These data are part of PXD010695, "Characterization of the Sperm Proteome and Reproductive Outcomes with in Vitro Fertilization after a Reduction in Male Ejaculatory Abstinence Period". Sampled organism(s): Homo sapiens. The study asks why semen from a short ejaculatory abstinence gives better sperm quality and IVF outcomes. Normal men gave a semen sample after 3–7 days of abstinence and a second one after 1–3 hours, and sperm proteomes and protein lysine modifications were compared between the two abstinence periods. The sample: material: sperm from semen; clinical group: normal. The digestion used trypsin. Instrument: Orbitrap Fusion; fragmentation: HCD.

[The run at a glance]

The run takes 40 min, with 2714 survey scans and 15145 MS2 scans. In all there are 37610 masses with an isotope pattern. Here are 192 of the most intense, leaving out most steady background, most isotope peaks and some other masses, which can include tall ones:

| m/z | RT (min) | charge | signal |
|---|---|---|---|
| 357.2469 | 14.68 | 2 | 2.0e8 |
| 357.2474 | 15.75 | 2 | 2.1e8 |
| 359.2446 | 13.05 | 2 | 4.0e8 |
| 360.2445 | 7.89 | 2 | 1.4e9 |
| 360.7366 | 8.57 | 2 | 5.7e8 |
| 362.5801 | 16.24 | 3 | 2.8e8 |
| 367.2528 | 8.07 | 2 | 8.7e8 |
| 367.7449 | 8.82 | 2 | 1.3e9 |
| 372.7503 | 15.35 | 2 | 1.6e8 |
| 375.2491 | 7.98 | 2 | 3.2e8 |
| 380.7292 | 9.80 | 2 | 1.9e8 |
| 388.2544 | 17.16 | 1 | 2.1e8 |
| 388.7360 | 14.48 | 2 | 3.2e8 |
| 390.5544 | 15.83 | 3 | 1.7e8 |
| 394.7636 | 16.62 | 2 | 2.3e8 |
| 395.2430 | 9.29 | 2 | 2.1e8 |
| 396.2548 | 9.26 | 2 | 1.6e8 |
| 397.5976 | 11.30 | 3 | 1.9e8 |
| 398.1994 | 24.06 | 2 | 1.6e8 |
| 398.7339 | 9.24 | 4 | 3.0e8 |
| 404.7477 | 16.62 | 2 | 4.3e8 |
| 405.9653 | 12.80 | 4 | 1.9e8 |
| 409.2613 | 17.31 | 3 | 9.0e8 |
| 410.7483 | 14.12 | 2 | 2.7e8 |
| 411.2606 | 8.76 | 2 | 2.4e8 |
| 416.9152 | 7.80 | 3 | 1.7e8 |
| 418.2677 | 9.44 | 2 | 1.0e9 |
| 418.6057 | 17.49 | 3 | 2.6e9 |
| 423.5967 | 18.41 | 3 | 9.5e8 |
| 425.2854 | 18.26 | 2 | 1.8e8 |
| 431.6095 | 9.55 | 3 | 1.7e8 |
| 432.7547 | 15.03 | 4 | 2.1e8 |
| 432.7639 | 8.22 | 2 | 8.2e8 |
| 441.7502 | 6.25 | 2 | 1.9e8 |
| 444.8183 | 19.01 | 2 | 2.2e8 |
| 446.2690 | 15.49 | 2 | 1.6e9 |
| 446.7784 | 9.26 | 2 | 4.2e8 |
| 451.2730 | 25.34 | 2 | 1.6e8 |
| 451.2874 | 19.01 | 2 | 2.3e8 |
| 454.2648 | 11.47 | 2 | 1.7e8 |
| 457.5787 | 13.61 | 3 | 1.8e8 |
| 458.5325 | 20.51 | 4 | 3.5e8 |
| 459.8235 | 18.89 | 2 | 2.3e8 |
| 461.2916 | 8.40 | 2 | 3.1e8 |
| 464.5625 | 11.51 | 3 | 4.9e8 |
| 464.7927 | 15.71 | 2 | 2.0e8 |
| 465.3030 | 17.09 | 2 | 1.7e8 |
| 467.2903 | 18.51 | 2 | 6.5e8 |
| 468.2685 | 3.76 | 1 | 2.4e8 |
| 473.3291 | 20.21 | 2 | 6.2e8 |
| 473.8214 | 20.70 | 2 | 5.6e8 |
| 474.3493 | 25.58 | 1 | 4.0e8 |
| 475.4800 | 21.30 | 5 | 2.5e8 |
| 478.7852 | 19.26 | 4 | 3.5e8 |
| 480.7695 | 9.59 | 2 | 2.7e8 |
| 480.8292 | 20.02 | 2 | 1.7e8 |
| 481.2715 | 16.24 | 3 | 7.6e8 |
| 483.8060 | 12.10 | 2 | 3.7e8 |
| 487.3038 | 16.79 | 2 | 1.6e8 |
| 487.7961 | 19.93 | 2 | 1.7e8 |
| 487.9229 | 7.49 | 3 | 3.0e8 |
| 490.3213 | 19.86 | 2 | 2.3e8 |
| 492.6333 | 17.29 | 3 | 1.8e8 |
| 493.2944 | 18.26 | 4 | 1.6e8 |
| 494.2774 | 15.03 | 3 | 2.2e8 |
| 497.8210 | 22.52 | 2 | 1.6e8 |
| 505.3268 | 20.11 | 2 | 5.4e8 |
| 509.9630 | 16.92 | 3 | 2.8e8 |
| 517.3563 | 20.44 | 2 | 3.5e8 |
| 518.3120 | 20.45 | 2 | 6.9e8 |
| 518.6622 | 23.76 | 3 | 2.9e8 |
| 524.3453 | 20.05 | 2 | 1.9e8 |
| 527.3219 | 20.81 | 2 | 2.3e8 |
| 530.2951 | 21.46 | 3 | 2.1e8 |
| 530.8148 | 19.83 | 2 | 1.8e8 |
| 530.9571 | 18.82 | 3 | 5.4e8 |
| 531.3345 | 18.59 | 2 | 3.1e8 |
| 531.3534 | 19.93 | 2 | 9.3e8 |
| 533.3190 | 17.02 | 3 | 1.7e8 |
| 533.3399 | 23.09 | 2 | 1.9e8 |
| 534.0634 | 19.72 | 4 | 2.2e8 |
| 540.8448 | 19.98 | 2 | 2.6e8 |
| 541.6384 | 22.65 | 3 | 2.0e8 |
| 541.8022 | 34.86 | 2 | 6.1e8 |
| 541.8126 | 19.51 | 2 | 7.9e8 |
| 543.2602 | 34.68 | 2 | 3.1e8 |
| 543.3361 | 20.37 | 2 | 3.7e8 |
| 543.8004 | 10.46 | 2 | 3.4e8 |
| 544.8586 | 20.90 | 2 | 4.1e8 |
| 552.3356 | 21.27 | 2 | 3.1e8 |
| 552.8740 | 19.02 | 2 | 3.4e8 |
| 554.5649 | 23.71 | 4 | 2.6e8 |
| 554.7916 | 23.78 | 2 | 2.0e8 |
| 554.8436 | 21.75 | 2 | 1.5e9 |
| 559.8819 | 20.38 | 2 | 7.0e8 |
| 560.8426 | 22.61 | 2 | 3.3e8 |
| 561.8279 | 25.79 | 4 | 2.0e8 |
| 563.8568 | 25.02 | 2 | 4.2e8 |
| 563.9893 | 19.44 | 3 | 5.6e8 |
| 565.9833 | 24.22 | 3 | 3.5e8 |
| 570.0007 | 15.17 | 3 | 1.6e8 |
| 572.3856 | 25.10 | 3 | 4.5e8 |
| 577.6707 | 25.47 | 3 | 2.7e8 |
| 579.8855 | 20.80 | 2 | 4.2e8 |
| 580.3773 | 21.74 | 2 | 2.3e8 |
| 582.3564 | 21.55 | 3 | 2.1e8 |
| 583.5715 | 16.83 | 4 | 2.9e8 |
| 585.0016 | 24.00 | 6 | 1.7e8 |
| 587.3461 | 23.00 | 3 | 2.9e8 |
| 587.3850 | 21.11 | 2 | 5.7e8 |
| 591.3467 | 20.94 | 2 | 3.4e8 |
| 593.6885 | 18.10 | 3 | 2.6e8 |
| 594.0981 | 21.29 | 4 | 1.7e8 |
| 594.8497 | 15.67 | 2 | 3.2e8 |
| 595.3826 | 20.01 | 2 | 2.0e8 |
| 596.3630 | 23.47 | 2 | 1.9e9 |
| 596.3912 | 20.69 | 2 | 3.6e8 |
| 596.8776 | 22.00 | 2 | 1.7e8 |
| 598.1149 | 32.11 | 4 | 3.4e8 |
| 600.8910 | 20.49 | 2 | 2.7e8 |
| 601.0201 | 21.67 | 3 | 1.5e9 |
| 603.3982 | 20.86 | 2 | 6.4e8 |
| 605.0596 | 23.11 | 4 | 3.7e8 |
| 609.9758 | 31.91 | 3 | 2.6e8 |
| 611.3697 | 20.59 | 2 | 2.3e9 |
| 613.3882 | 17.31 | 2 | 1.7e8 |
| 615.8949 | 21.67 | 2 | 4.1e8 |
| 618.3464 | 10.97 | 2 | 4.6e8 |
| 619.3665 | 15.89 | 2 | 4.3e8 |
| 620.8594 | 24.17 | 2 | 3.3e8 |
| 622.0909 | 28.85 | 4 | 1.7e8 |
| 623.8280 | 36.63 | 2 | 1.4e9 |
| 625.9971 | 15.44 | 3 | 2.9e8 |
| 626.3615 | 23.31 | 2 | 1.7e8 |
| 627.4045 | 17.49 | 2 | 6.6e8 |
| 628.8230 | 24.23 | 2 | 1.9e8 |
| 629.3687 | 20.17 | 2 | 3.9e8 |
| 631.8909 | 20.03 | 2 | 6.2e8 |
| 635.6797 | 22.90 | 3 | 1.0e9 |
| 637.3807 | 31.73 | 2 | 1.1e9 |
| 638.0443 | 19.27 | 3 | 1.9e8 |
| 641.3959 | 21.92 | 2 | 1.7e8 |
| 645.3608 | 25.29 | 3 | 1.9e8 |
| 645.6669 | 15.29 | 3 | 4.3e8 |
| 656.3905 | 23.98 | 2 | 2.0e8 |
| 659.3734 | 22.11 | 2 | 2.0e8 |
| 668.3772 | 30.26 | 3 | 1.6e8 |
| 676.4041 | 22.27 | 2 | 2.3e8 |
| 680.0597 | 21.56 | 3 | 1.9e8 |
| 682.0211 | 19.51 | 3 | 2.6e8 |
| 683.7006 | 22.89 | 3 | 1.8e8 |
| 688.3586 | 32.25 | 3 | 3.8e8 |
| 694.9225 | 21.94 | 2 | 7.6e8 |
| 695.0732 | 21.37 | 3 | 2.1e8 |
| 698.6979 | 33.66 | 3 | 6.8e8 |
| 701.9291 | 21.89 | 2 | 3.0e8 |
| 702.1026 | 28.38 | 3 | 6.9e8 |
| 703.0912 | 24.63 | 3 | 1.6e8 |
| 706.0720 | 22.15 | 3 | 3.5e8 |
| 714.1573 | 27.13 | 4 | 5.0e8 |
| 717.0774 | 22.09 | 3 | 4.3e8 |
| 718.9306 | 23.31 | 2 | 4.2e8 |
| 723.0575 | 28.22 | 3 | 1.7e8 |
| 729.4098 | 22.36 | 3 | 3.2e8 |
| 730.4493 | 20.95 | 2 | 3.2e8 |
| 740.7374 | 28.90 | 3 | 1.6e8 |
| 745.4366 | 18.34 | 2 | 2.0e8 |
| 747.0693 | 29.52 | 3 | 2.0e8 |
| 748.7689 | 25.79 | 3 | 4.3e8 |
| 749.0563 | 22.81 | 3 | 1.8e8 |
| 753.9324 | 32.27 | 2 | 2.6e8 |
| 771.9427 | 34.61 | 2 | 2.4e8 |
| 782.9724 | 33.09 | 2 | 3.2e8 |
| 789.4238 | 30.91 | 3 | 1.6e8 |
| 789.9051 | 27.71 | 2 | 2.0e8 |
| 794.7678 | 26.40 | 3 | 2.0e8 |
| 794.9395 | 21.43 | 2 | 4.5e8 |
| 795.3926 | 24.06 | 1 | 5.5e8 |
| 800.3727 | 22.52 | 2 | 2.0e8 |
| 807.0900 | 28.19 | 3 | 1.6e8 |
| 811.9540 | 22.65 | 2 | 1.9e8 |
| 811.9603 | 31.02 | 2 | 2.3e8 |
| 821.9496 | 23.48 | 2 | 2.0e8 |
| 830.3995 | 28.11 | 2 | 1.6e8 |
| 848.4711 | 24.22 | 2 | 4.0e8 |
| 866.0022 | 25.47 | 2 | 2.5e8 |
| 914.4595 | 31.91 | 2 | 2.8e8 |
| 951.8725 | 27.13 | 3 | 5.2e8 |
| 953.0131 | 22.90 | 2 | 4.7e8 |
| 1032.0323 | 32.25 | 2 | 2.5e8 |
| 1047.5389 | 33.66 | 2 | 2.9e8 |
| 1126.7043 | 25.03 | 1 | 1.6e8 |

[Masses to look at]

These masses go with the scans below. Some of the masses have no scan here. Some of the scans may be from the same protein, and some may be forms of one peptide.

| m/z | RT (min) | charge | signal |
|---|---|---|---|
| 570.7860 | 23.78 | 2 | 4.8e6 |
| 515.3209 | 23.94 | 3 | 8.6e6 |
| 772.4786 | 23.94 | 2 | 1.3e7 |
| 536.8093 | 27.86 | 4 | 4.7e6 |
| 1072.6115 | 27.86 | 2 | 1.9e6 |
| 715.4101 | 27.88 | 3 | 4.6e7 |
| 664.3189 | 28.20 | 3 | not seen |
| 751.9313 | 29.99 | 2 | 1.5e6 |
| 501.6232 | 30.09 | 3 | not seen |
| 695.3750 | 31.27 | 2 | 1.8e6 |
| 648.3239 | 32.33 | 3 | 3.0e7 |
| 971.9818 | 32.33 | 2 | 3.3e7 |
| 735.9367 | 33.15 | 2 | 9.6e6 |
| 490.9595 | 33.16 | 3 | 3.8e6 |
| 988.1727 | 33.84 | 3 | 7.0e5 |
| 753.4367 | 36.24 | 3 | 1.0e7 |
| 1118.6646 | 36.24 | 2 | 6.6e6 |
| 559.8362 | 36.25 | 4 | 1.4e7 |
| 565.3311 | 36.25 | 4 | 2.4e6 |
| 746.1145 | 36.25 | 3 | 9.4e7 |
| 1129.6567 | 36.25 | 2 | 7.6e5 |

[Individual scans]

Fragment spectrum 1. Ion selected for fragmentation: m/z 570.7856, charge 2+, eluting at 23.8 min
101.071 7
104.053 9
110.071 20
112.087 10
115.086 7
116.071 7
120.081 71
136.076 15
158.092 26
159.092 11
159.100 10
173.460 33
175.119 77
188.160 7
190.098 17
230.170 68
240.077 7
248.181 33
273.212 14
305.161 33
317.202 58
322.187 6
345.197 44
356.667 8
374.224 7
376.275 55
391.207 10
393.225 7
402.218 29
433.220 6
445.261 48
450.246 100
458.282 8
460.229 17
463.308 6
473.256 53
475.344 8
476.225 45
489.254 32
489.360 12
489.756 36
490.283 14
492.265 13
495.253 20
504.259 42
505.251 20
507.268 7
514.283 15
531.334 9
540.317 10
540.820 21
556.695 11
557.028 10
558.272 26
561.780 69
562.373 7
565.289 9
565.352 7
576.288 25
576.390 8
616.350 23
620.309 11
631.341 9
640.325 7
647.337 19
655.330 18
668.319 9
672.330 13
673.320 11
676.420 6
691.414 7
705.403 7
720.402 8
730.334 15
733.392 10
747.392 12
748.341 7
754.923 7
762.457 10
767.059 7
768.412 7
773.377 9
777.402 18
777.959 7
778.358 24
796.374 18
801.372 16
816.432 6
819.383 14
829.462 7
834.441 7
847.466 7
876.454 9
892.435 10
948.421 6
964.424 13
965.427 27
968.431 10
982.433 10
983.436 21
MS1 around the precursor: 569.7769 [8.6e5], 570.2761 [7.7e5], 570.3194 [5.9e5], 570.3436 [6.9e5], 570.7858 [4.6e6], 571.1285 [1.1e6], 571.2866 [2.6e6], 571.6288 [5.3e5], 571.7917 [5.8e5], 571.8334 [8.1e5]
Peak annotations: 175.119 y1 +R, 322.187 y2 +F, 393.225 y3 +A, 450.246 y4 +G, 668.319 y5 +W(diox), 796.374 y7 +GA, 345.197 b1 +(tmt)-D, 402.218 b2 +G, 473.256 b3 +A, 748.341 b5 +W(diox)G, 819.383 b6 +A, 158.092 y1-17, 305.161 y2-17, 433.220 y4-17, 673.320 b4-18, 730.334 b5-18, 801.372 b6-18, 317.202 a1, 374.224 a2, 445.261 a3, 561.780 precursor-18^2, 112.087 imm(R-17), 120.081 imm(F), 159.092 imm(W), 230.170 intact tag
Top hit: (tmt)-DGAW(diox)GAFR 0.90
Source protein: Fatty acid synthase (FASN, P49327)

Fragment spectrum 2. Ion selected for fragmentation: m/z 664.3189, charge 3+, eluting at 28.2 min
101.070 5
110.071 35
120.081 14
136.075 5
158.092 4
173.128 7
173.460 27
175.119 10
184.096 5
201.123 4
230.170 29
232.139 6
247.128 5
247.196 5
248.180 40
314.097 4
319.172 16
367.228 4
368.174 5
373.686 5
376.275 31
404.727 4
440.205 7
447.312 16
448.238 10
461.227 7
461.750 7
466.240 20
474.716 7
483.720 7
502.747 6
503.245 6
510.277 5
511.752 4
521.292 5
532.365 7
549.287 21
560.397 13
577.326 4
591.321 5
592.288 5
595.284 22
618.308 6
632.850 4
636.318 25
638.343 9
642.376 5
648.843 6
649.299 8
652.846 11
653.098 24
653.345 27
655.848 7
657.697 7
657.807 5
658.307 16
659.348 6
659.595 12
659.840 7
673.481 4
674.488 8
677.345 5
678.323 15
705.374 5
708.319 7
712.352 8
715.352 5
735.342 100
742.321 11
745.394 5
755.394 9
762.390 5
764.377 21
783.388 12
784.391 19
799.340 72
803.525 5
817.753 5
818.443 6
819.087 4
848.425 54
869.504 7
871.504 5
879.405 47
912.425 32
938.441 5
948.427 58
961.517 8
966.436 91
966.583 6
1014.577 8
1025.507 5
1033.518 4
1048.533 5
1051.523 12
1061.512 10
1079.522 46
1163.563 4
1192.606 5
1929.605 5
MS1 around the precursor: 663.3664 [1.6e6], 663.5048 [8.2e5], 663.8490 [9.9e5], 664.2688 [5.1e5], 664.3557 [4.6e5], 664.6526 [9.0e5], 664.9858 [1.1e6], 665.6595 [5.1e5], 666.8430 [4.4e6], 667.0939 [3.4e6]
Peak annotations: 175.119 y1 +R, 232.139 y2 +G, 319.172 y3 +S, 466.240 y4 +F, 595.284 y5 +E, 742.321 y6 +M(ox), 799.340 y7 +G, 912.425 y8 +L, 1025.507 y9 +L, 678.323 y12^2 +QDS, 448.238 b1 +(tmt)-W(diox), 549.287 b2 +T, 636.318 b3 +S, 764.377 b4 +Q, 879.405 b5 +D, 966.436 b6 +S, 1079.522 b7 +L, 1192.606 b8 +L, 158.092 y1-17, 735.342 y7-64, 848.425 y8-64, 961.517 y9-64, 1163.563 y11-64, 618.308 b3-18, 948.427 b6-18, 1061.512 b7-18, 521.292 a2, 938.441 a6, 1051.523 a7, 173.128 internal SL-28, 201.123 internal SL, 101.070 imm(Q), 120.081 imm(F), 230.170 intact tag
Top hit: (tmt)-W(diox)TSQDSLLGM(ox)EFSGR 0.90
Source protein: Fatty acid synthase (FASN, P49327)

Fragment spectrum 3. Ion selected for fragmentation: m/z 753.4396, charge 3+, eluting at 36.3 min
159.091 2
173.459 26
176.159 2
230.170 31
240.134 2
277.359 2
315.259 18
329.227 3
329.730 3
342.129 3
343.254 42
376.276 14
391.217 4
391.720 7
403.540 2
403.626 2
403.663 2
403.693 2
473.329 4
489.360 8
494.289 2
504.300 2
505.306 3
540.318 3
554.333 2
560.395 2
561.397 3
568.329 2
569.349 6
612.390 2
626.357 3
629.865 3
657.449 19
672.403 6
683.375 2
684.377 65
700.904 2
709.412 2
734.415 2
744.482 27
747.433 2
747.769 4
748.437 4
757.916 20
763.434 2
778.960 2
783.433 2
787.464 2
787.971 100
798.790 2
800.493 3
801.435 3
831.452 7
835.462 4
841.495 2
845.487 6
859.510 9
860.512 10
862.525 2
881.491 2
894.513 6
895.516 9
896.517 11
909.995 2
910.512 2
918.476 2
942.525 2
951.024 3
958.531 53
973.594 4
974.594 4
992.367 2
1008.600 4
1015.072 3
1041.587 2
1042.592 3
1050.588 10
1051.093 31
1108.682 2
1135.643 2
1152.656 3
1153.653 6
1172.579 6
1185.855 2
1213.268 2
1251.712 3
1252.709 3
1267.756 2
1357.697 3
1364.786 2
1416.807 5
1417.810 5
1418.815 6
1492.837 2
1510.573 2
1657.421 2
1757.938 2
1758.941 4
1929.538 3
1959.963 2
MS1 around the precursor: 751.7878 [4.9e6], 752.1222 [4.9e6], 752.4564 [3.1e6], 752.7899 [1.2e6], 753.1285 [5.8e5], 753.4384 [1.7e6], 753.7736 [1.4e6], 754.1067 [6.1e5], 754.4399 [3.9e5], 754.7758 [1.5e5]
Peak annotations: 376.276 y1 +K(tmt), 489.360 y2 +L, 560.395 y3 +A, 657.449 y4 +P, 329.227 y4^2, 744.482 y5 +S, 881.491 y6 +D(na), 554.333 y8^2 +LL, 1251.712 y10 +SG, 626.357 y10^2, 1364.786 y11 +L, 787.971 y13^2 +PL, 845.487 y14^2 +D, 958.531 y16^2 +PE, 343.254 b1 +(tmt)-L, 569.349 b3 +PE, 684.377 b4 +D, 894.513 b6 +PL, 778.960 y13-18^2, 315.259 a1, 747.433 precursor-18^3, 747.769 precursor-17^3, 342.129 internal PED, 230.170 intact tag, 1252.709 y10+i
Top hit: (tmt)-LPEDPLLSGLLDSPALK(tmt) plus a sodium ion in place of a proton (+21.982 Da), site not determined 0.90
Source protein: Fatty acid synthase (FASN, P49327)

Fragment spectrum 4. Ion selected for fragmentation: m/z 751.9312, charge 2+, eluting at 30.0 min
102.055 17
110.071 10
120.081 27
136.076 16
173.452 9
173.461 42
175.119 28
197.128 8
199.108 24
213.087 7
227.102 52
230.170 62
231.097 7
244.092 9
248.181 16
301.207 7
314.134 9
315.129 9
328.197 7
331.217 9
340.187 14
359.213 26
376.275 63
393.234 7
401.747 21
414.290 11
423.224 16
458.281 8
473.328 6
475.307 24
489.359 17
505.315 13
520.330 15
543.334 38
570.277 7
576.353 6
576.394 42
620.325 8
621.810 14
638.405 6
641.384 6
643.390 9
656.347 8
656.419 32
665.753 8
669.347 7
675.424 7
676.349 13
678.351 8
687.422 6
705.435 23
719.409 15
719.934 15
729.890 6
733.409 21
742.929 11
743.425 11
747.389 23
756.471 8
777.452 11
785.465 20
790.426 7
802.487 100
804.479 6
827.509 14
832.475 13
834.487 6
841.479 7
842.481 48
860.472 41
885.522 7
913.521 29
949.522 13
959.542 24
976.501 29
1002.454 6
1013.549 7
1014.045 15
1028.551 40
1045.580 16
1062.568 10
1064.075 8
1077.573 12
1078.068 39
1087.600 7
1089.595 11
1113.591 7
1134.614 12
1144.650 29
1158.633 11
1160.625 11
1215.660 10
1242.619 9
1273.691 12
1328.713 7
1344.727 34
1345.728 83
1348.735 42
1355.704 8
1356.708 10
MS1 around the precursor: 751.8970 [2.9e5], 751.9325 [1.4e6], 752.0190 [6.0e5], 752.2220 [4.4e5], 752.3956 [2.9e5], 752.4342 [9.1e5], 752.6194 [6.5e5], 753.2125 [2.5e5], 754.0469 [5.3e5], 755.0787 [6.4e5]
Peak annotations: 175.119 y1 +R, 643.390 y6, 756.471 y7 +L, 827.509 y8 +A, 1045.580 y9 +W(diox), 1144.650 y10 +V, 359.213 b1 +(tmt)-E, 458.281 b2 +V, 676.349 b3 +W(diox), 747.389 b4 +A, 860.472 b5 +L, 959.542 b6 +V, 1087.600 b7 +Q, 1158.633 b8 +A, 1215.660 b9 +G, 328.197 y3-17, 1028.551 y9-17, 331.217 a1, 832.475 a5, 742.929 precursor-18^2, 743.425 precursor-17^2, 102.055 imm(E), 230.170 intact tag
Top hit: (tmt)-EVW(diox)ALVQAGIR 0.90
Source protein: Fatty acid synthase (FASN, P49327)

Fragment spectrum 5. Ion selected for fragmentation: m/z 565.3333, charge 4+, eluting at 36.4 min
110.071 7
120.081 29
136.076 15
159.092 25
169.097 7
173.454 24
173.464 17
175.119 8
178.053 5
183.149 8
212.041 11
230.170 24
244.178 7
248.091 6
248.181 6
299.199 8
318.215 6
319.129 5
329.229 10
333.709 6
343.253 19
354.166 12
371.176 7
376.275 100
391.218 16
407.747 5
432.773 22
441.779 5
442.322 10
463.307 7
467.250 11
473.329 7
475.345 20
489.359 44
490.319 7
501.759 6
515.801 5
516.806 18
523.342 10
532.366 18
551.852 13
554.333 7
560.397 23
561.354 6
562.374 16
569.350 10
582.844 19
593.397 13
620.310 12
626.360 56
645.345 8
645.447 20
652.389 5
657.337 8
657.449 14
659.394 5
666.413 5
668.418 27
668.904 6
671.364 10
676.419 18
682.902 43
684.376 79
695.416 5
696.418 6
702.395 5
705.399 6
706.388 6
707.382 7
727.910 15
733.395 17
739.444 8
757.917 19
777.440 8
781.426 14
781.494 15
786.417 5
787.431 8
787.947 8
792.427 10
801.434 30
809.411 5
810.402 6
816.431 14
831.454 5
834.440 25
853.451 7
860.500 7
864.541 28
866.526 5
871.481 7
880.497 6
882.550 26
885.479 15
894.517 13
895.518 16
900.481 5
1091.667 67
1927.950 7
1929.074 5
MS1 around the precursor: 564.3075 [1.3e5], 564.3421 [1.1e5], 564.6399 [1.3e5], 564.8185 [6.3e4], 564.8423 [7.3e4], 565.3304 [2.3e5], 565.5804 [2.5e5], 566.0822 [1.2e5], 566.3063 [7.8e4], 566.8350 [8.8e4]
Same neutral mass as scan 3, in a different charge state and at about the same time. Recurring here: scan 3's b6, y1, y2, y3, y4, y4^2, y8^2 and y10^2.
Peak annotations: 376.275 y1 +K(tmt), 489.359 y2 +L, 560.397 y3 +A, 657.449 y4 +P, 329.229 y4^2, 554.333 y8^2, 582.844 y9^2 +G, 626.360 y10^2 +S, 682.902 y11^2 +L, 739.444 y12^2 +L, 343.253 b1 +(tmt)-L, 569.350 b3 +PE, 684.376 b4 +D, 781.426 b5 +P, 894.517 b6 +L, 230.170 intact tag
Top hit: (tmt)-LPEDPLLSGLLDSPALK(tmt) plus a sodium ion in place of a proton (+21.982 Da), site not determined 0.90
Source protein: Fatty acid synthase (FASN, P49327)

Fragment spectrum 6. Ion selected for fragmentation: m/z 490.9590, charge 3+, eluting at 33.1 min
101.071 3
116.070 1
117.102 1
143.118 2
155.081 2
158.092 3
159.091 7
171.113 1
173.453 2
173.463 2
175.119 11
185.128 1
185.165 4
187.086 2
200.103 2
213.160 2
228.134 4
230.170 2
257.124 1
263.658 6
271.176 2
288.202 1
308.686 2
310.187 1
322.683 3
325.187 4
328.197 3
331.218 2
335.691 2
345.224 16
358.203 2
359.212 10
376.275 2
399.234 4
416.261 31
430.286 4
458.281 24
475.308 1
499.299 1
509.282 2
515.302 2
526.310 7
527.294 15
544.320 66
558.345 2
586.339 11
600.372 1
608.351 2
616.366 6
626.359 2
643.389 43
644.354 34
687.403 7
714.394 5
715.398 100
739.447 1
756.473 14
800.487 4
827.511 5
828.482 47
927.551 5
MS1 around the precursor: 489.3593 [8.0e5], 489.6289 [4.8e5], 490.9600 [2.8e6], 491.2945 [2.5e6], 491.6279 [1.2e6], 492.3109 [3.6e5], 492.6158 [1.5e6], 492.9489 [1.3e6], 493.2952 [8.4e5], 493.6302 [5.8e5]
Relative to scan 4, this peptide measures about 31.99 Da lighter. The peaks in common include that scan's b1, b2, y1, y6, y7 and y8. Moved by the same mass: that scan's b3 to 644.354, b4 to 715.398, b5 to 828.482, b6 to 927.551.
Peak annotations: 175.119 y1 +R, 288.202 y2 +I, 345.224 y3 +G, 416.261 y4 +A, 544.320 y5 +Q, 643.389 y6 +V, 756.473 y7 +L, 827.511 y8 +A, 359.212 b1 +(tmt)-E, 458.281 b2 +V, 644.354 b3 +W, 715.398 b4 +A, 828.482 b5 +L, 927.551 b6 +V, 158.092 y1-17, 271.176 y2-17, 328.197 y3-17, 399.234 y4-17, 527.294 y5-17, 739.447 y7-17, 331.218 a1, 430.286 a2, 616.366 a3, 687.403 a4, 800.487 a5, 143.118 internal GI-28, 171.113 internal GI, 185.128 internal AL, 185.165 internal LV-28, 200.103 internal QA, 213.160 internal LV, 228.134 internal VQ, 257.124 internal QAG, 101.071 imm(Q), 159.091 imm(W), 230.170 intact tag
Top hit: (tmt)-EVWALVQAGIR 0.99
Source protein: Fatty acid synthase (FASN, P49327)

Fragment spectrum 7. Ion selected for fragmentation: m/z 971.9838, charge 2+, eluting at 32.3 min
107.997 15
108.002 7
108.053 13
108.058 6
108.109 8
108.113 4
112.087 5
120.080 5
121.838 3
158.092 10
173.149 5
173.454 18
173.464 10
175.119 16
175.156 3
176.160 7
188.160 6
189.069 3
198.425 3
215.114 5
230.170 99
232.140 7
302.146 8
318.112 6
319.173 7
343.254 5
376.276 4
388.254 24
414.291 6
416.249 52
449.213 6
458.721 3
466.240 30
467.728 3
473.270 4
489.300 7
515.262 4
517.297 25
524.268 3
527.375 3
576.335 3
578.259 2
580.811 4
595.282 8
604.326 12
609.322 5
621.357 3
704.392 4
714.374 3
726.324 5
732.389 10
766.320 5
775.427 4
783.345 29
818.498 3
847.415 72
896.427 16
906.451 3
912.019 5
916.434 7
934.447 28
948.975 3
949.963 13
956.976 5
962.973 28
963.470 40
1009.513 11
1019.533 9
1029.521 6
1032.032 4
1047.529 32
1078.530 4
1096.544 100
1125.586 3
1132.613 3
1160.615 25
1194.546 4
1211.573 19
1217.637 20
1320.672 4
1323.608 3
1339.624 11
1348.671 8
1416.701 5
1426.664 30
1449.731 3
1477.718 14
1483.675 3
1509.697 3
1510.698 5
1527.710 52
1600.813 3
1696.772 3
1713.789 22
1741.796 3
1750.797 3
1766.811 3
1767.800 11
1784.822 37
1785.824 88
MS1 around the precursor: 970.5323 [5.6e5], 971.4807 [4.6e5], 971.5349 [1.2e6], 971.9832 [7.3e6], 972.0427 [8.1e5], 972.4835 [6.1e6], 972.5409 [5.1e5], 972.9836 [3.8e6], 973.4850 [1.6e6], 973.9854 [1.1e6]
Against scan 2, this peptide measures about 47.98 Da lighter. The peaks in common include scan 2's y1, y2, y3, y4 and y5.
Peak annotations: 175.119 y1 +R, 232.140 y2 +G, 319.173 y3 +S, 466.240 y4 +F, 595.282 y5 +E, 726.324 y6 +M, 783.345 y7 +G, 896.427 y8 +L, 1009.513 y9 +L, 1096.544 y10 +S, 1211.573 y11 +D, 1339.624 y12 +Q, 1426.664 y13 +S, 1527.710 y14 +T, 416.249 b1 +(tmt)-W, 517.297 b2 +T, 604.326 b3 +S, 732.389 b4 +Q, 847.415 b5 +D, 934.447 b6 +S, 1047.529 b7 +L, 1160.615 b8 +L, 1217.637 b9 +G, 1348.671 b10 +M, 1477.718 b11 +E, 158.092 y1-17, 215.114 y2-17, 302.146 y3-17, 449.213 y4-17, 578.259 y5-17, 766.320 y7-17, 1078.530 y10-18, 1194.546 y11-17, 1509.697 y14-18, 714.374 b4-18, 916.434 b6-18, 1029.521 b7-18, 388.254 a1, 489.300 a2, 576.335 a3, 704.392 a4, 906.451 a6, 1019.533 a7, 1132.613 a8, 1449.731 a11, 962.973 precursor-18^2, 963.470 precursor-17^2, 189.069 internal GM, 318.112 internal GME, 112.087 imm(R-17), 120.080 imm(F), 230.170 intact tag, 1510.698 y14-18+i
Top hit: (tmt)-WTSQDSLLGMEFSGR 0.99
Source protein: Fatty acid synthase (FASN, P49327)

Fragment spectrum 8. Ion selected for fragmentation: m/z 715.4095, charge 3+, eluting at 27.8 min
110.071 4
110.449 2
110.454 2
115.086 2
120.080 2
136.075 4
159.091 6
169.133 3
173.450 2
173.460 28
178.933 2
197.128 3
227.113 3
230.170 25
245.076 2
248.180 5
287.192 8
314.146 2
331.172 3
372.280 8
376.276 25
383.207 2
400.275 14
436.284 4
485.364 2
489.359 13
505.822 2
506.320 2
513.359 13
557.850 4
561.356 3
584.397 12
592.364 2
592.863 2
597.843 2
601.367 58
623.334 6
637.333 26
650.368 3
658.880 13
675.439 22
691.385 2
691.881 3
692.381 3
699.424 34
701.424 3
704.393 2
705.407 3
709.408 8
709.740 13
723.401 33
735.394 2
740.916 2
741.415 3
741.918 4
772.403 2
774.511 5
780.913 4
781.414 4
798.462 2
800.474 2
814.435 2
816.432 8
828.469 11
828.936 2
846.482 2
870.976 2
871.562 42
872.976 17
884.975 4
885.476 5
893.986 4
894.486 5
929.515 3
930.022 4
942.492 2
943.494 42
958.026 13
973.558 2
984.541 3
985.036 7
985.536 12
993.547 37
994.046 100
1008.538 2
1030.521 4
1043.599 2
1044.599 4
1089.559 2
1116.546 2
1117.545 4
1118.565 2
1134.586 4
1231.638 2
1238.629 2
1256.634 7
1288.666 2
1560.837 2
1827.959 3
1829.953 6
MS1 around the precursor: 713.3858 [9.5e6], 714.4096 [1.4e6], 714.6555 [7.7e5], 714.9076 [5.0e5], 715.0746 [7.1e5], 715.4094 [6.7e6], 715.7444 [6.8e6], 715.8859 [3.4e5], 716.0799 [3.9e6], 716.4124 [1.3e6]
Peak annotations: 376.276 y1 +K(tmt), 489.359 y2 +L, 675.439 y3 +W, 774.511 y4 +V, 871.562 y5 +P, 436.284 y5^2, 557.850 y7^2 +SR, 601.367 y8^2 +S, 658.880 y9^2 +D, 723.401 y10^2 +E, 780.913 y11^2 +D, 816.432 y12^2 +A, 872.976 y13^2 +L, 929.515 y14^2 +I, 287.192 b1 +(tmt)-G, 400.275 b2 +I, 513.359 b3 +L, 584.397 b4 +A, 699.424 b5 +D, 828.469 b6 +E, 943.494 b7 +D, 1030.521 b8 +S, 637.333 b10^2 +SR, 735.394 b12^2 +PV, 884.975 b14^2 +WL, 505.822 y6-17^2, 592.364 y8-18^2, 650.368 y9-17^2, 772.403 y11-17^2, 1256.634 b10-17, 372.280 a2, 485.364 a3, 800.474 a6, 709.408 precursor-18^3, 709.740 precursor-17^3, 169.133 internal PV-28, 197.128 internal PV, 245.076 internal DE, 331.172 internal SSR, 383.207 internal PVW, 159.091 imm(W), 230.170 intact tag, 506.320 y6-17^2+i, 592.863 y8-18^2+i, 781.414 y11^2+i, 885.476 b14^2+i, 930.022 y14^2+i
Top hit: (tmt)-GILADEDSSRPVWLK(tmt) 0.99
Source protein: Fatty acid synthase (FASN, P49327)

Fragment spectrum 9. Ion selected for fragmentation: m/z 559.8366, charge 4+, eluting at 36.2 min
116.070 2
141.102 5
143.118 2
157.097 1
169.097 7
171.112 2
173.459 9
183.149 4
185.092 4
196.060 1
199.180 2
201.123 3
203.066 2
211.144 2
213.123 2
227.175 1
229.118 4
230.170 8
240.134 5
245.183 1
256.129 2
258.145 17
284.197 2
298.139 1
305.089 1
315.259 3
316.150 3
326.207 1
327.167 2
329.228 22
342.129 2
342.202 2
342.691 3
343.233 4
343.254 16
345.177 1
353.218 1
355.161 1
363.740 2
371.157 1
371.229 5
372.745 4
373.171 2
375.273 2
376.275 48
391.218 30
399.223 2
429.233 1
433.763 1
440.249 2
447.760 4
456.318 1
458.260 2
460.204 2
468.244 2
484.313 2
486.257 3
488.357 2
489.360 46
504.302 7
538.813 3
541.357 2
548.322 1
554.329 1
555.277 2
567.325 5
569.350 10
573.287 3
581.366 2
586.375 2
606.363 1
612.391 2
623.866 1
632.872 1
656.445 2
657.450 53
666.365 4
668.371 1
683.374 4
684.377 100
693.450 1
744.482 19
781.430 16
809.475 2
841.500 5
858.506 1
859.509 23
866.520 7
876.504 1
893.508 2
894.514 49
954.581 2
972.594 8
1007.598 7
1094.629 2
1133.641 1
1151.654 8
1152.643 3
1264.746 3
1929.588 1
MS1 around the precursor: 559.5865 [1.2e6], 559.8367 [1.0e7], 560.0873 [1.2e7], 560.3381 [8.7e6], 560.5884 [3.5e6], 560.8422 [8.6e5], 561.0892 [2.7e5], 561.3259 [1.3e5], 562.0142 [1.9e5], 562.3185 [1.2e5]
Relative to scan 3, the neutral mass is about 21.98 Da lighter. Recurring here: that scan's b3, b4, b6, y1, y2, y4, y4^2 and y5. Shifted by that mass: scan 3's y6 to 859.509.
Peak annotations: 376.275 y1 +K(tmt), 489.360 y2 +L, 245.183 y2^2, 657.450 y4 +PA, 329.228 y4^2, 744.482 y5 +S, 372.745 y5^2, 859.509 y6 +D, 972.594 y7 +L, 343.254 b1 +(tmt)-L, 569.350 b3 +PE, 684.377 b4 +D, 781.430 b5 +P, 894.514 b6 +L, 1007.598 b7 +L, 1094.629 b8 +S, 1151.654 b9 +G, 1264.746 b10 +L, 363.740 y5-18^2, 841.500 y6-18, 954.581 y7-18, 606.363 y10-18^2, 666.365 b4-18, 876.504 b6-18, 1133.641 b9-18, 315.259 a1, 541.357 a3, 866.520 a6, 141.102 internal PA-28, 143.118 internal GL-28, 157.097 internal SP-28, 169.097 internal PA, 171.112 internal GL, 183.149 internal PL-28, 185.092 internal SP, 199.180 internal LL-28, 201.123 internal LS, 203.066 internal DS, 211.144 internal PL, 227.175 internal LL, 229.118 internal LD, 240.134 internal LSG-18, 256.129 internal SPA, 258.145 internal LSG, 284.197 internal GLL, 298.139 internal LDS-18, 316.150 internal LDS, 342.129 internal PED, 342.202 internal LLD, 371.157 internal DSPA, 371.229 internal LLSG, 399.223 internal GLLD, 429.233 internal LLDS, 581.366 internal PLLSGL, 230.170 intact tag
Top hit: (tmt)-LPEDPLLSGLLDSPALK(tmt) 0.99
Source protein: Fatty acid synthase (FASN, P49327)

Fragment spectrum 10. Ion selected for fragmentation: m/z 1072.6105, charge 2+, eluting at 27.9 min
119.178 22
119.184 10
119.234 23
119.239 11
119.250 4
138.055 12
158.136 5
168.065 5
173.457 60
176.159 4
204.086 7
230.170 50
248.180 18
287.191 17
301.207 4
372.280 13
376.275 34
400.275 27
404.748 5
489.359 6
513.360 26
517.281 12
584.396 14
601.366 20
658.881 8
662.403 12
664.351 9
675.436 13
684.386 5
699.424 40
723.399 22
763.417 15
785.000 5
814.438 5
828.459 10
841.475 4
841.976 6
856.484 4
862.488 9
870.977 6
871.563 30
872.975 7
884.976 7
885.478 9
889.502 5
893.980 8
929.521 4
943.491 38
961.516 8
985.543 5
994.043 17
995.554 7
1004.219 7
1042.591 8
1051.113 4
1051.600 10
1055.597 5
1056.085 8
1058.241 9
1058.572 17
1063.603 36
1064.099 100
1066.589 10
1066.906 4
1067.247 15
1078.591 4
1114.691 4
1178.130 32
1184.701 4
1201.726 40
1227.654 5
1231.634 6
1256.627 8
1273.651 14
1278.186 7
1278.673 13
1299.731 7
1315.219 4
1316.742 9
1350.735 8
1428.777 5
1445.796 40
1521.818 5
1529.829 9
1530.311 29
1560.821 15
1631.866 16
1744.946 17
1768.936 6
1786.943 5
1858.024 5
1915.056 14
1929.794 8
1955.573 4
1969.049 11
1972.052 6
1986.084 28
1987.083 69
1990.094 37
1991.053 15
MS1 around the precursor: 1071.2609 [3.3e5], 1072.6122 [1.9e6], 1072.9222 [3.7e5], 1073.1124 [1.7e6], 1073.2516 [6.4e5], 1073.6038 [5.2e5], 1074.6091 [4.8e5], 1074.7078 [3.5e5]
Same neutral mass as scan 8, in a different charge state and at about the same time. Shared peaks include scan 8's y2, y3, y5, y8^2, y9^2, y10^2, y13^2 and y14^2.
Peak annotations: 376.275 y1 +K(tmt), 489.359 y2 +L, 675.436 y3 +W, 871.563 y5 +PV, 1114.691 y7 +SR, 1201.726 y8 +S, 601.366 y8^2, 1316.742 y9 +D, 658.881 y9^2, 1445.796 y10 +E, 723.399 y10^2, 1560.821 y11 +D, 1631.866 y12 +A, 1744.946 y13 +L, 872.975 y13^2, 1858.024 y14 +I, 929.521 y14^2, 287.191 b1 +(tmt)-G, 400.275 b2 +I, 513.360 b3 +L, 584.396 b4 +A, 699.424 b5 +D, 828.459 b6 +E, 943.491 b7 +D, 1273.651 b10 +SSR, 1768.936 b14, 884.976 b14^2, 1184.701 y8-17, 1299.731 y9-17, 1428.777 y10-17, 1256.627 b10-17, 372.280 a2, 1063.603 precursor-18^2, 1064.099 precursor-17^2, 230.170 intact tag, 885.478 b14^2+i
Top hit: (tmt)-GILADEDSSRPVWLK(tmt) 0.99
Source protein: Fatty acid synthase (FASN, P49327)

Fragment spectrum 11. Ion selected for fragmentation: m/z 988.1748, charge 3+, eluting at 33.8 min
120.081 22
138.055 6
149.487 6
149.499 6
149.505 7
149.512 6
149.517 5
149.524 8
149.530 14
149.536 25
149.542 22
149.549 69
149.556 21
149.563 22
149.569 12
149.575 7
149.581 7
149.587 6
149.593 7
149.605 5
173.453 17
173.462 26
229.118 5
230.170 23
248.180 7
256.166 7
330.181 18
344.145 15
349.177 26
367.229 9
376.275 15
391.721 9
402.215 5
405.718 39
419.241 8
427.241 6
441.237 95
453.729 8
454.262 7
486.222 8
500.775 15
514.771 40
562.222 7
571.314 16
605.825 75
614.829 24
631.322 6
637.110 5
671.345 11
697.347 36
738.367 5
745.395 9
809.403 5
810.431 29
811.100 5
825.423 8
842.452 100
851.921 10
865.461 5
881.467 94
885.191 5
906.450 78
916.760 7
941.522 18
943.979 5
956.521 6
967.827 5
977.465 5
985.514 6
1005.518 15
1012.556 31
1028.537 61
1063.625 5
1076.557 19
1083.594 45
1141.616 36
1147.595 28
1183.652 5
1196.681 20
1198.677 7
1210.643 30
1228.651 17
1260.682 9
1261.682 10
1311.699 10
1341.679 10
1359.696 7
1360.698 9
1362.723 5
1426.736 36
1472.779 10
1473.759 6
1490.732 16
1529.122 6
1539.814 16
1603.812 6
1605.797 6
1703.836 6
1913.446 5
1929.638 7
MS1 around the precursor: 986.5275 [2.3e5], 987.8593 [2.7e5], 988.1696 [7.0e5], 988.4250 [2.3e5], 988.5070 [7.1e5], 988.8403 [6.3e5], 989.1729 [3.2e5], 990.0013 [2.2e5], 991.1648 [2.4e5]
Peak annotations: 419.241 y3 +PFR, 738.367 y6 +TAM(ox), 809.403 y7 +A, 906.450 y8 +P, 453.729 y8^2, 1005.518 y9 +V, 1076.557 y10 +A, 1147.595 y11 +A, 1260.682 y12 +I, 1490.732 y14 +N(deam)D, 1603.812 y15 +L, 367.229 b1 +(tmt)-H, 454.262 b2 +S, 697.347 b4 +QD, 349.177 b4^2, 810.431 b5 +L, 405.718 b5^2, 881.467 b6 +A, 441.237 b6^2, 1028.537 b7 +F, 514.771 b7^2, 1141.616 b8 +L, 571.314 b8^2, 1228.651 b9 +S, 614.829 b9^2, 1359.696 b10 +M, 1472.779 b11 +L, 851.921 b13^2 +N(deam)D, 943.979 b15^2 +IA, 402.215 y3-17, 745.395 y7-64, 842.452 y8-64, 941.522 y9-64, 1012.556 y10-64, 1083.594 y11-64, 1196.681 y12-64, 1311.699 y13-64, 1426.736 y14-64, 1539.814 y15-64, 1210.643 b9-18, 605.825 b9-18^2, 1341.679 b10-18, 671.345 b10-18^2, 229.118 internal DL, 256.166 internal IAA, 344.145 internal LN(deam)D, 120.081 imm(F), 230.170 intact tag, 1261.682 y12+i, 1360.698 b10+i
Top hit: (tmt)-HSQDLAFLSMLN(deam)DIAAVPATAM(ox)PFR 0.95
Source protein: Fatty acid synthase (FASN, P49327)

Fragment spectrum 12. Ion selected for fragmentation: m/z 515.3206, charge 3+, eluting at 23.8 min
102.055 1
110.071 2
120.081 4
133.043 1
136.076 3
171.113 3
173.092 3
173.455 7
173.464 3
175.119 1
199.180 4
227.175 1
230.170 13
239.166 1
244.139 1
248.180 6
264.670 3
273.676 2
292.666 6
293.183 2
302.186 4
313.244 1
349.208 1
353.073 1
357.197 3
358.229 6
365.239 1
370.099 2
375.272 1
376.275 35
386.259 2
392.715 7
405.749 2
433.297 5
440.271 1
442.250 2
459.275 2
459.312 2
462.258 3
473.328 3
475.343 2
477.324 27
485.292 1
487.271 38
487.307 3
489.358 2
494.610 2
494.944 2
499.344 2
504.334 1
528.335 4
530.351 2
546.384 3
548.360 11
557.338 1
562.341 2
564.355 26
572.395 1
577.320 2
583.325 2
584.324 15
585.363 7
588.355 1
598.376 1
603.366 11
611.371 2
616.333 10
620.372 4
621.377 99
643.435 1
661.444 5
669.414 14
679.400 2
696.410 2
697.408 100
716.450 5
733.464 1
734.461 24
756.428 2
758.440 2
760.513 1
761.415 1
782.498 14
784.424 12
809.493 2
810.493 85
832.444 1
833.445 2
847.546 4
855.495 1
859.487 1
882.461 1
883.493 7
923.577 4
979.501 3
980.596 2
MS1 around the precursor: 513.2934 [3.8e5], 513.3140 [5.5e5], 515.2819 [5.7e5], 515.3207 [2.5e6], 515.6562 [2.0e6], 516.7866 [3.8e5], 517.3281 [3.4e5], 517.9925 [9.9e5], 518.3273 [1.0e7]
Peak annotations: 376.275 y1 +K(tmt), 477.324 y2 +T, 239.166 y2^2, 564.355 y3 +S, 621.377 y4 +G, 734.461 y5 +I, 847.546 y6 +L, 358.229 b1 +(tmt)-Q, 487.271 b2 +E, 584.324 b3 +P, 697.408 b4 +L, 810.493 b5 +L, 923.577 b6 +I, 980.596 b7 +G, 459.312 y2-18, 273.676 y3-18^2, 603.366 y4-18, 302.186 y4-18^2, 716.450 y5-18, 679.400 b4-18, 459.275 a2, 669.414 a4, 782.498 a5, 171.113 internal IG, 199.180 internal LL-28, 227.175 internal LL, 102.055 imm(E), 230.170 intact tag
Top hit: (tmt)-QEPLLIGSTK(tmt) 0.99
Source protein: Fatty acid synthase (FASN, P49327)

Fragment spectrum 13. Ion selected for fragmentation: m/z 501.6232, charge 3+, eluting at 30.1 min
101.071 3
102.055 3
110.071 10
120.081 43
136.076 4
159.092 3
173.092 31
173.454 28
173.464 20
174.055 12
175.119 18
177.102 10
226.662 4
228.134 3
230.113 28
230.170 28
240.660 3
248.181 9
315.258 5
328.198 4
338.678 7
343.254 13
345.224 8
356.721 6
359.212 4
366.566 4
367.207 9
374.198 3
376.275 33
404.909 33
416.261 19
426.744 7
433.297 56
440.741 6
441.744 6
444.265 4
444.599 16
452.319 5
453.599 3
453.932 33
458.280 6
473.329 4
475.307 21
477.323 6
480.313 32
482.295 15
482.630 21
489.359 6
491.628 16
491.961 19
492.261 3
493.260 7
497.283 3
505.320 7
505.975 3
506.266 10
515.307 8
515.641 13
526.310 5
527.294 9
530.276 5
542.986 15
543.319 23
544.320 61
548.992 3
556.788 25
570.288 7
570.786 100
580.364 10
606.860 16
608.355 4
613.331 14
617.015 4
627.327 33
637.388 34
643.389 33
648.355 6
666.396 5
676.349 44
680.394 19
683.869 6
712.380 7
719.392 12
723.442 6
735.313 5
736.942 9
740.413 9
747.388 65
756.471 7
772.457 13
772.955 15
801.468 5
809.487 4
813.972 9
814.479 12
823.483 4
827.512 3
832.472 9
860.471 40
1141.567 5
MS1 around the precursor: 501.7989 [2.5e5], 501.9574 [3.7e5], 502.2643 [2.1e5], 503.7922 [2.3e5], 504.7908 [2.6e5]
Same neutral mass as scan 4, in a different charge state and at about the same time. Recurring here: that scan's b2, b3, b4, b5, y1, y6, y7 and y8.
Peak annotations: 175.119 y1 +R, 345.224 y3 +GI, 416.261 y4 +A, 544.320 y5 +Q, 643.389 y6 +V, 756.471 y7 +L, 827.512 y8 +A, 359.212 b1 +(tmt)-E, 458.280 b2 +V, 676.349 b3 +W(diox), 747.388 b4 +A, 860.471 b5 +L, 328.198 y3-17, 527.294 y5-17, 648.355 a3, 719.392 a4, 832.472 a5, 101.071 imm(Q), 102.055 imm(E), 159.092 imm(W), 230.170 intact tag
Top hit: (tmt)-EVW(diox)ALVQAGIR 0.90
Source protein: Fatty acid synthase (FASN, P49327)

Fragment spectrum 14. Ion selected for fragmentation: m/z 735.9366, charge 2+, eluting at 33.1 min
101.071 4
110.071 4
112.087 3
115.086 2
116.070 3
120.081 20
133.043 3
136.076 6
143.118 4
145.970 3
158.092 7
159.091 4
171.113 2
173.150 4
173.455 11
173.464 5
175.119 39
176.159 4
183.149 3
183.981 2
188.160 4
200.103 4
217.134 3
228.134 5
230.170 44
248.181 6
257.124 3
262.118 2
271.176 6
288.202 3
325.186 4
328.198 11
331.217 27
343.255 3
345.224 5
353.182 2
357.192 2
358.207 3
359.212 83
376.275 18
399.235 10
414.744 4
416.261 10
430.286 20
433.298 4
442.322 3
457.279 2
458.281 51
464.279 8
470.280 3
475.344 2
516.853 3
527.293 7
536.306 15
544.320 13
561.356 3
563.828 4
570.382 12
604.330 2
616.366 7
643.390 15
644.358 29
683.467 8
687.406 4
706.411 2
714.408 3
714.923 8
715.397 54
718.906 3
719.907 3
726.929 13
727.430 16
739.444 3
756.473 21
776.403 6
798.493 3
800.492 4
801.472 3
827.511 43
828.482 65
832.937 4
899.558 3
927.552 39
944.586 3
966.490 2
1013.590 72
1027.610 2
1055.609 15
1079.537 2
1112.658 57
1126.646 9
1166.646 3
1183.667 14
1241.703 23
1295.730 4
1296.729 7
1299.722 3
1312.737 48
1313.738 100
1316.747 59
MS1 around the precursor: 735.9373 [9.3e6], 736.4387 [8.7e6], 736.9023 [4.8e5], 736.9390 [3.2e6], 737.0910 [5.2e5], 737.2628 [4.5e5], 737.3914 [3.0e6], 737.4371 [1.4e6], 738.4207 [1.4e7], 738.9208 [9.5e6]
The same neutral mass as scan 6, at another charge and at about the same time. Shared peaks include that scan's y1, y2, y3, y4, y5, y6, y7 and y8.
Peak annotations: 175.119 y1 +R, 288.202 y2 +I, 345.224 y3 +G, 416.261 y4 +A, 544.320 y5 +Q, 643.390 y6 +V, 756.473 y7 +L, 827.511 y8 +A, 1013.590 y9 +W, 1112.658 y10 +V, 359.212 b1 +(tmt)-E, 458.281 b2 +V, 644.358 b3 +W, 715.397 b4 +A, 828.482 b5 +L, 927.552 b6 +V, 1055.609 b7 +Q, 1126.646 b8 +A, 1183.667 b9 +G, 158.092 y1-17, 271.176 y2-17, 328.198 y3-17, 399.235 y4-17, 527.293 y5-17, 739.444 y7-17, 1166.646 b9-17, 331.217 a1, 430.286 a2, 616.366 a3, 687.406 a4, 899.558 a6, 1027.610 a7, 726.929 precursor-18^2, 143.118 internal GI-28, 171.113 internal GI, 200.103 internal QA, 228.134 internal VQ, 257.124 internal QAG, 357.192 internal VWA, 101.071 imm(Q), 112.087 imm(R-17), 159.091 imm(W), 230.170 intact tag, 727.430 precursor-18^2+i
Top hit: (tmt)-EVWALVQAGIR 0.99
Source protein: Fatty acid synthase (FASN, P49327)

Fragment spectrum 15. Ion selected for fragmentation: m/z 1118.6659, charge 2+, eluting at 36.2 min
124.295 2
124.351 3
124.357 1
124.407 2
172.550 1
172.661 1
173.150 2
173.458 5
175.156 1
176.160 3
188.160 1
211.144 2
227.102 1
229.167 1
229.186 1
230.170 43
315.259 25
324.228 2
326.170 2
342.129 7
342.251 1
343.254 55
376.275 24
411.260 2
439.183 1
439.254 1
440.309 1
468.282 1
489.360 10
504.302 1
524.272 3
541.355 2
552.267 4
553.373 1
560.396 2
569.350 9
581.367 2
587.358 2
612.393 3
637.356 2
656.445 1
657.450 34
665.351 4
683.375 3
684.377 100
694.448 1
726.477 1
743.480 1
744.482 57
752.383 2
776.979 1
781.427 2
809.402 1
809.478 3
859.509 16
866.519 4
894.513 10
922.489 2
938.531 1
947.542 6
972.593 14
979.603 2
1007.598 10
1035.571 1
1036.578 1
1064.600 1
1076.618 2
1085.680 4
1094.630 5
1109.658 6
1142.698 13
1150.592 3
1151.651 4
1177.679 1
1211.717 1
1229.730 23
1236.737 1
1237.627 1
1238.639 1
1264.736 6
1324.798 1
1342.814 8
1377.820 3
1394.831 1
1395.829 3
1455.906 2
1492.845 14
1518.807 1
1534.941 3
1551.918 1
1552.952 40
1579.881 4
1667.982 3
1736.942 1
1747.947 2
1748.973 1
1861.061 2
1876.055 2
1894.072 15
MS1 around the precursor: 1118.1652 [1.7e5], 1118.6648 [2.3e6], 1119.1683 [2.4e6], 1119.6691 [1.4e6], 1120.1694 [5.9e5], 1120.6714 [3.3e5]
The same neutral mass as scan 9, in a different charge state and at about the same time. Recurring here: scan 9's b9, b10, y1, y2, y4, y5, y6 and y7.
Peak annotations: 376.275 y1 +K(tmt), 489.360 y2 +L, 560.396 y3 +A, 657.450 y4 +P, 744.482 y5 +S, 859.509 y6 +D, 972.593 y7 +L, 1085.680 y8 +L, 1142.698 y9 +G, 1229.730 y10 +S, 1342.814 y11 +L, 1455.906 y12 +L, 1552.952 y13 +P, 776.979 y13^2, 1667.982 y14 +D, 1894.072 y16 +PE, 947.542 y16^2, 343.254 b1 +(tmt)-L, 440.309 b2 +P, 569.350 b3 +E, 684.377 b4 +D, 781.427 b5 +P, 894.513 b6 +L, 1007.598 b7 +L, 1094.630 b8 +S, 1151.651 b9 +G, 1264.736 b10 +L, 1377.820 b11 +L, 1492.845 b12 +D, 1579.881 b13 +S, 1861.061 b16 +PAL, 726.477 y5-18, 1211.717 y10-18, 1324.798 y11-18, 1534.941 y13-18, 1876.055 y16-18, 938.531 y16-18^2, 1076.618 b8-18, 315.259 a1, 541.355 a3, 866.519 a6, 979.603 a7, 1236.737 a10, 1109.658 precursor-18^2, 211.144 internal PL, 227.102 internal PE, 324.228 internal PLL, 326.170 internal DPL, 342.129 internal PED, 411.260 internal PLLS, 439.183 internal PEDP, 439.254 internal DPLL, 468.282 internal PLLSG, 552.267 internal PEDPL, 581.367 internal PLLSGL, 665.351 internal PEDPLL, 230.170 intact tag
Top hit: (tmt)-LPEDPLLSGLLDSPALK(tmt) 0.99
Source protein: Fatty acid synthase (FASN, P49327)

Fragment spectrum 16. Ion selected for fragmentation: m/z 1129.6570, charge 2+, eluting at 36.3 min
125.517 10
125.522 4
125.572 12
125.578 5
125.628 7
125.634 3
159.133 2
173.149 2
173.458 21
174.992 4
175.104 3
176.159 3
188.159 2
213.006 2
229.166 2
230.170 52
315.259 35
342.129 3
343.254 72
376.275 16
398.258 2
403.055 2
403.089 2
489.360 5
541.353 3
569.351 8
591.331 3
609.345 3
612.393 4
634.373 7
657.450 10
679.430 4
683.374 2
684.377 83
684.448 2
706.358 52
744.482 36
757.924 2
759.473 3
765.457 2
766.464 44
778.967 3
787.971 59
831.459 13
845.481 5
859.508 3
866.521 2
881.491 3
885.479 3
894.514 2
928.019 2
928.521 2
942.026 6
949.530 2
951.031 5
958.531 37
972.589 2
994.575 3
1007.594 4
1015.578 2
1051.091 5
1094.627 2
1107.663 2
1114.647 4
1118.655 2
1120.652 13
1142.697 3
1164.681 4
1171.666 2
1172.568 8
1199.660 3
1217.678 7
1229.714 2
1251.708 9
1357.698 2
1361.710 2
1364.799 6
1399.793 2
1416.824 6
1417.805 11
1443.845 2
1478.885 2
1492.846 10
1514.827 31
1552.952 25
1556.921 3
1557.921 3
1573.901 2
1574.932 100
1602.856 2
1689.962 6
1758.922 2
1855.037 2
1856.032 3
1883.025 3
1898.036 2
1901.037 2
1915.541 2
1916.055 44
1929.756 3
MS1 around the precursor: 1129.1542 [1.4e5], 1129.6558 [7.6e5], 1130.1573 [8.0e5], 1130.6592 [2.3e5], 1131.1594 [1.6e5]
Same neutral mass as scan 3, at another charge and at about the same time. Recurring here: scan 3's y4, y5, y6, y10, y11, y13^2, y14^2 and y16^2.
Peak annotations: 376.275 y1 +K(tmt), 489.360 y2 +L, 657.450 y4 +PA, 744.482 y5 +S, 881.491 y6 +D(na), 994.575 y7 +L, 1107.663 y8 +L, 1164.681 y9 +G, 1251.708 y10 +S, 1364.799 y11 +L, 1574.932 y13 +PL, 787.971 y13^2, 1689.962 y14 +D, 845.481 y14^2, 1916.055 y16 +PE, 958.531 y16^2, 343.254 b1 +(tmt)-L, 569.351 b3 +PE, 684.377 b4 +D, 894.514 b6 +PL, 1007.594 b7 +L, 1094.627 b8 +S, 1514.827 b12, 1883.025 b16, 1556.921 y13-18, 778.967 y13-18^2, 1898.036 y16-18, 949.530 y16-18^2, 315.259 a1, 541.353 a3, 866.521 a6, 1855.037 a16, 1120.652 precursor-18^2, 342.129 internal PED, 230.170 intact tag, 1557.921 y13-18+i, 1856.032 a16+i
Top hit: (tmt)-LPEDPLLSGLLDSPALK(tmt) + a sodium ion in place of a proton (+21.982 Da) (site open) 0.90
Source protein: Fatty acid synthase (FASN, P49327)

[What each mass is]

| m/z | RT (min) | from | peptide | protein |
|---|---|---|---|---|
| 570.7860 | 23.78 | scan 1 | (tmt)-DGAW(diox)GAFR | FASN |
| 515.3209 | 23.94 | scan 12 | (tmt)-QEPLLIGSTK(tmt) | FASN |
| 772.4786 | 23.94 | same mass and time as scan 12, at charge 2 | (tmt)-QEPLLIGSTK(tmt) | FASN |
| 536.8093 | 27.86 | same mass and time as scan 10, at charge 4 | (tmt)-GILADEDSSRPVWLK(tmt) | FASN |
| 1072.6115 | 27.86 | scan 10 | (tmt)-GILADEDSSRPVWLK(tmt) | FASN |
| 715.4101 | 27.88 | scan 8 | (tmt)-GILADEDSSRPVWLK(tmt) | FASN |
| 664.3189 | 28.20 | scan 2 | (tmt)-W(diox)TSQDSLLGM(ox)EFSGR | FASN |
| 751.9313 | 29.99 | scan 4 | (tmt)-EVW(diox)ALVQAGIR | FASN |
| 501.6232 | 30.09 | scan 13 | (tmt)-EVW(diox)ALVQAGIR | FASN |
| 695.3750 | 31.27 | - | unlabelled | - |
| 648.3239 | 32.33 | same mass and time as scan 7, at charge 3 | (tmt)-WTSQDSLLGMEFSGR | FASN |
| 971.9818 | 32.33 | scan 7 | (tmt)-WTSQDSLLGMEFSGR | FASN |
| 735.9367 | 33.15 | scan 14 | (tmt)-EVWALVQAGIR | FASN |
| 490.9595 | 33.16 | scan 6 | (tmt)-EVWALVQAGIR | FASN |
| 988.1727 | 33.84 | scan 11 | (tmt)-HSQDLAFLSMLN(deam)DIAAVPATAM(ox)PFR | FASN |
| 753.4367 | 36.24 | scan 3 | (tmt)-LPEDPLLSGLLDSPALK(tmt) with a sodium ion in place of a proton (+21.982 Da) (unlocalised) | FASN |
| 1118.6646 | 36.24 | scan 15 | (tmt)-LPEDPLLSGLLDSPALK(tmt) | FASN |
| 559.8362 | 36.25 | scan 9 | (tmt)-LPEDPLLSGLLDSPALK(tmt) | FASN |
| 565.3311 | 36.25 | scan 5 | (tmt)-LPEDPLLSGLLDSPALK(tmt) with a sodium ion in place of a proton (+21.982 Da); the site is not settled | FASN |
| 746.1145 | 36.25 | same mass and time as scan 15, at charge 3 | (tmt)-LPEDPLLSGLLDSPALK(tmt) | FASN |
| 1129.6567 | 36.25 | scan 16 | (tmt)-LPEDPLLSGLLDSPALK(tmt), carrying a sodium ion in place of a proton (+21.982 Da) at an undetermined site | FASN |

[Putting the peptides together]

- Scans 1, 2, 3, 4, 5, 6, 7, 8, 9, 10, 11, 12, 13, 14, 15 and 16: 7 peptides of Fatty acid synthase (FASN, P49327). These scans cover residues 317-326, 444-468, 1209-1225, 1430-1444, 1508-1515, 1592-1606 and 1809-1819 of its 2511 residues.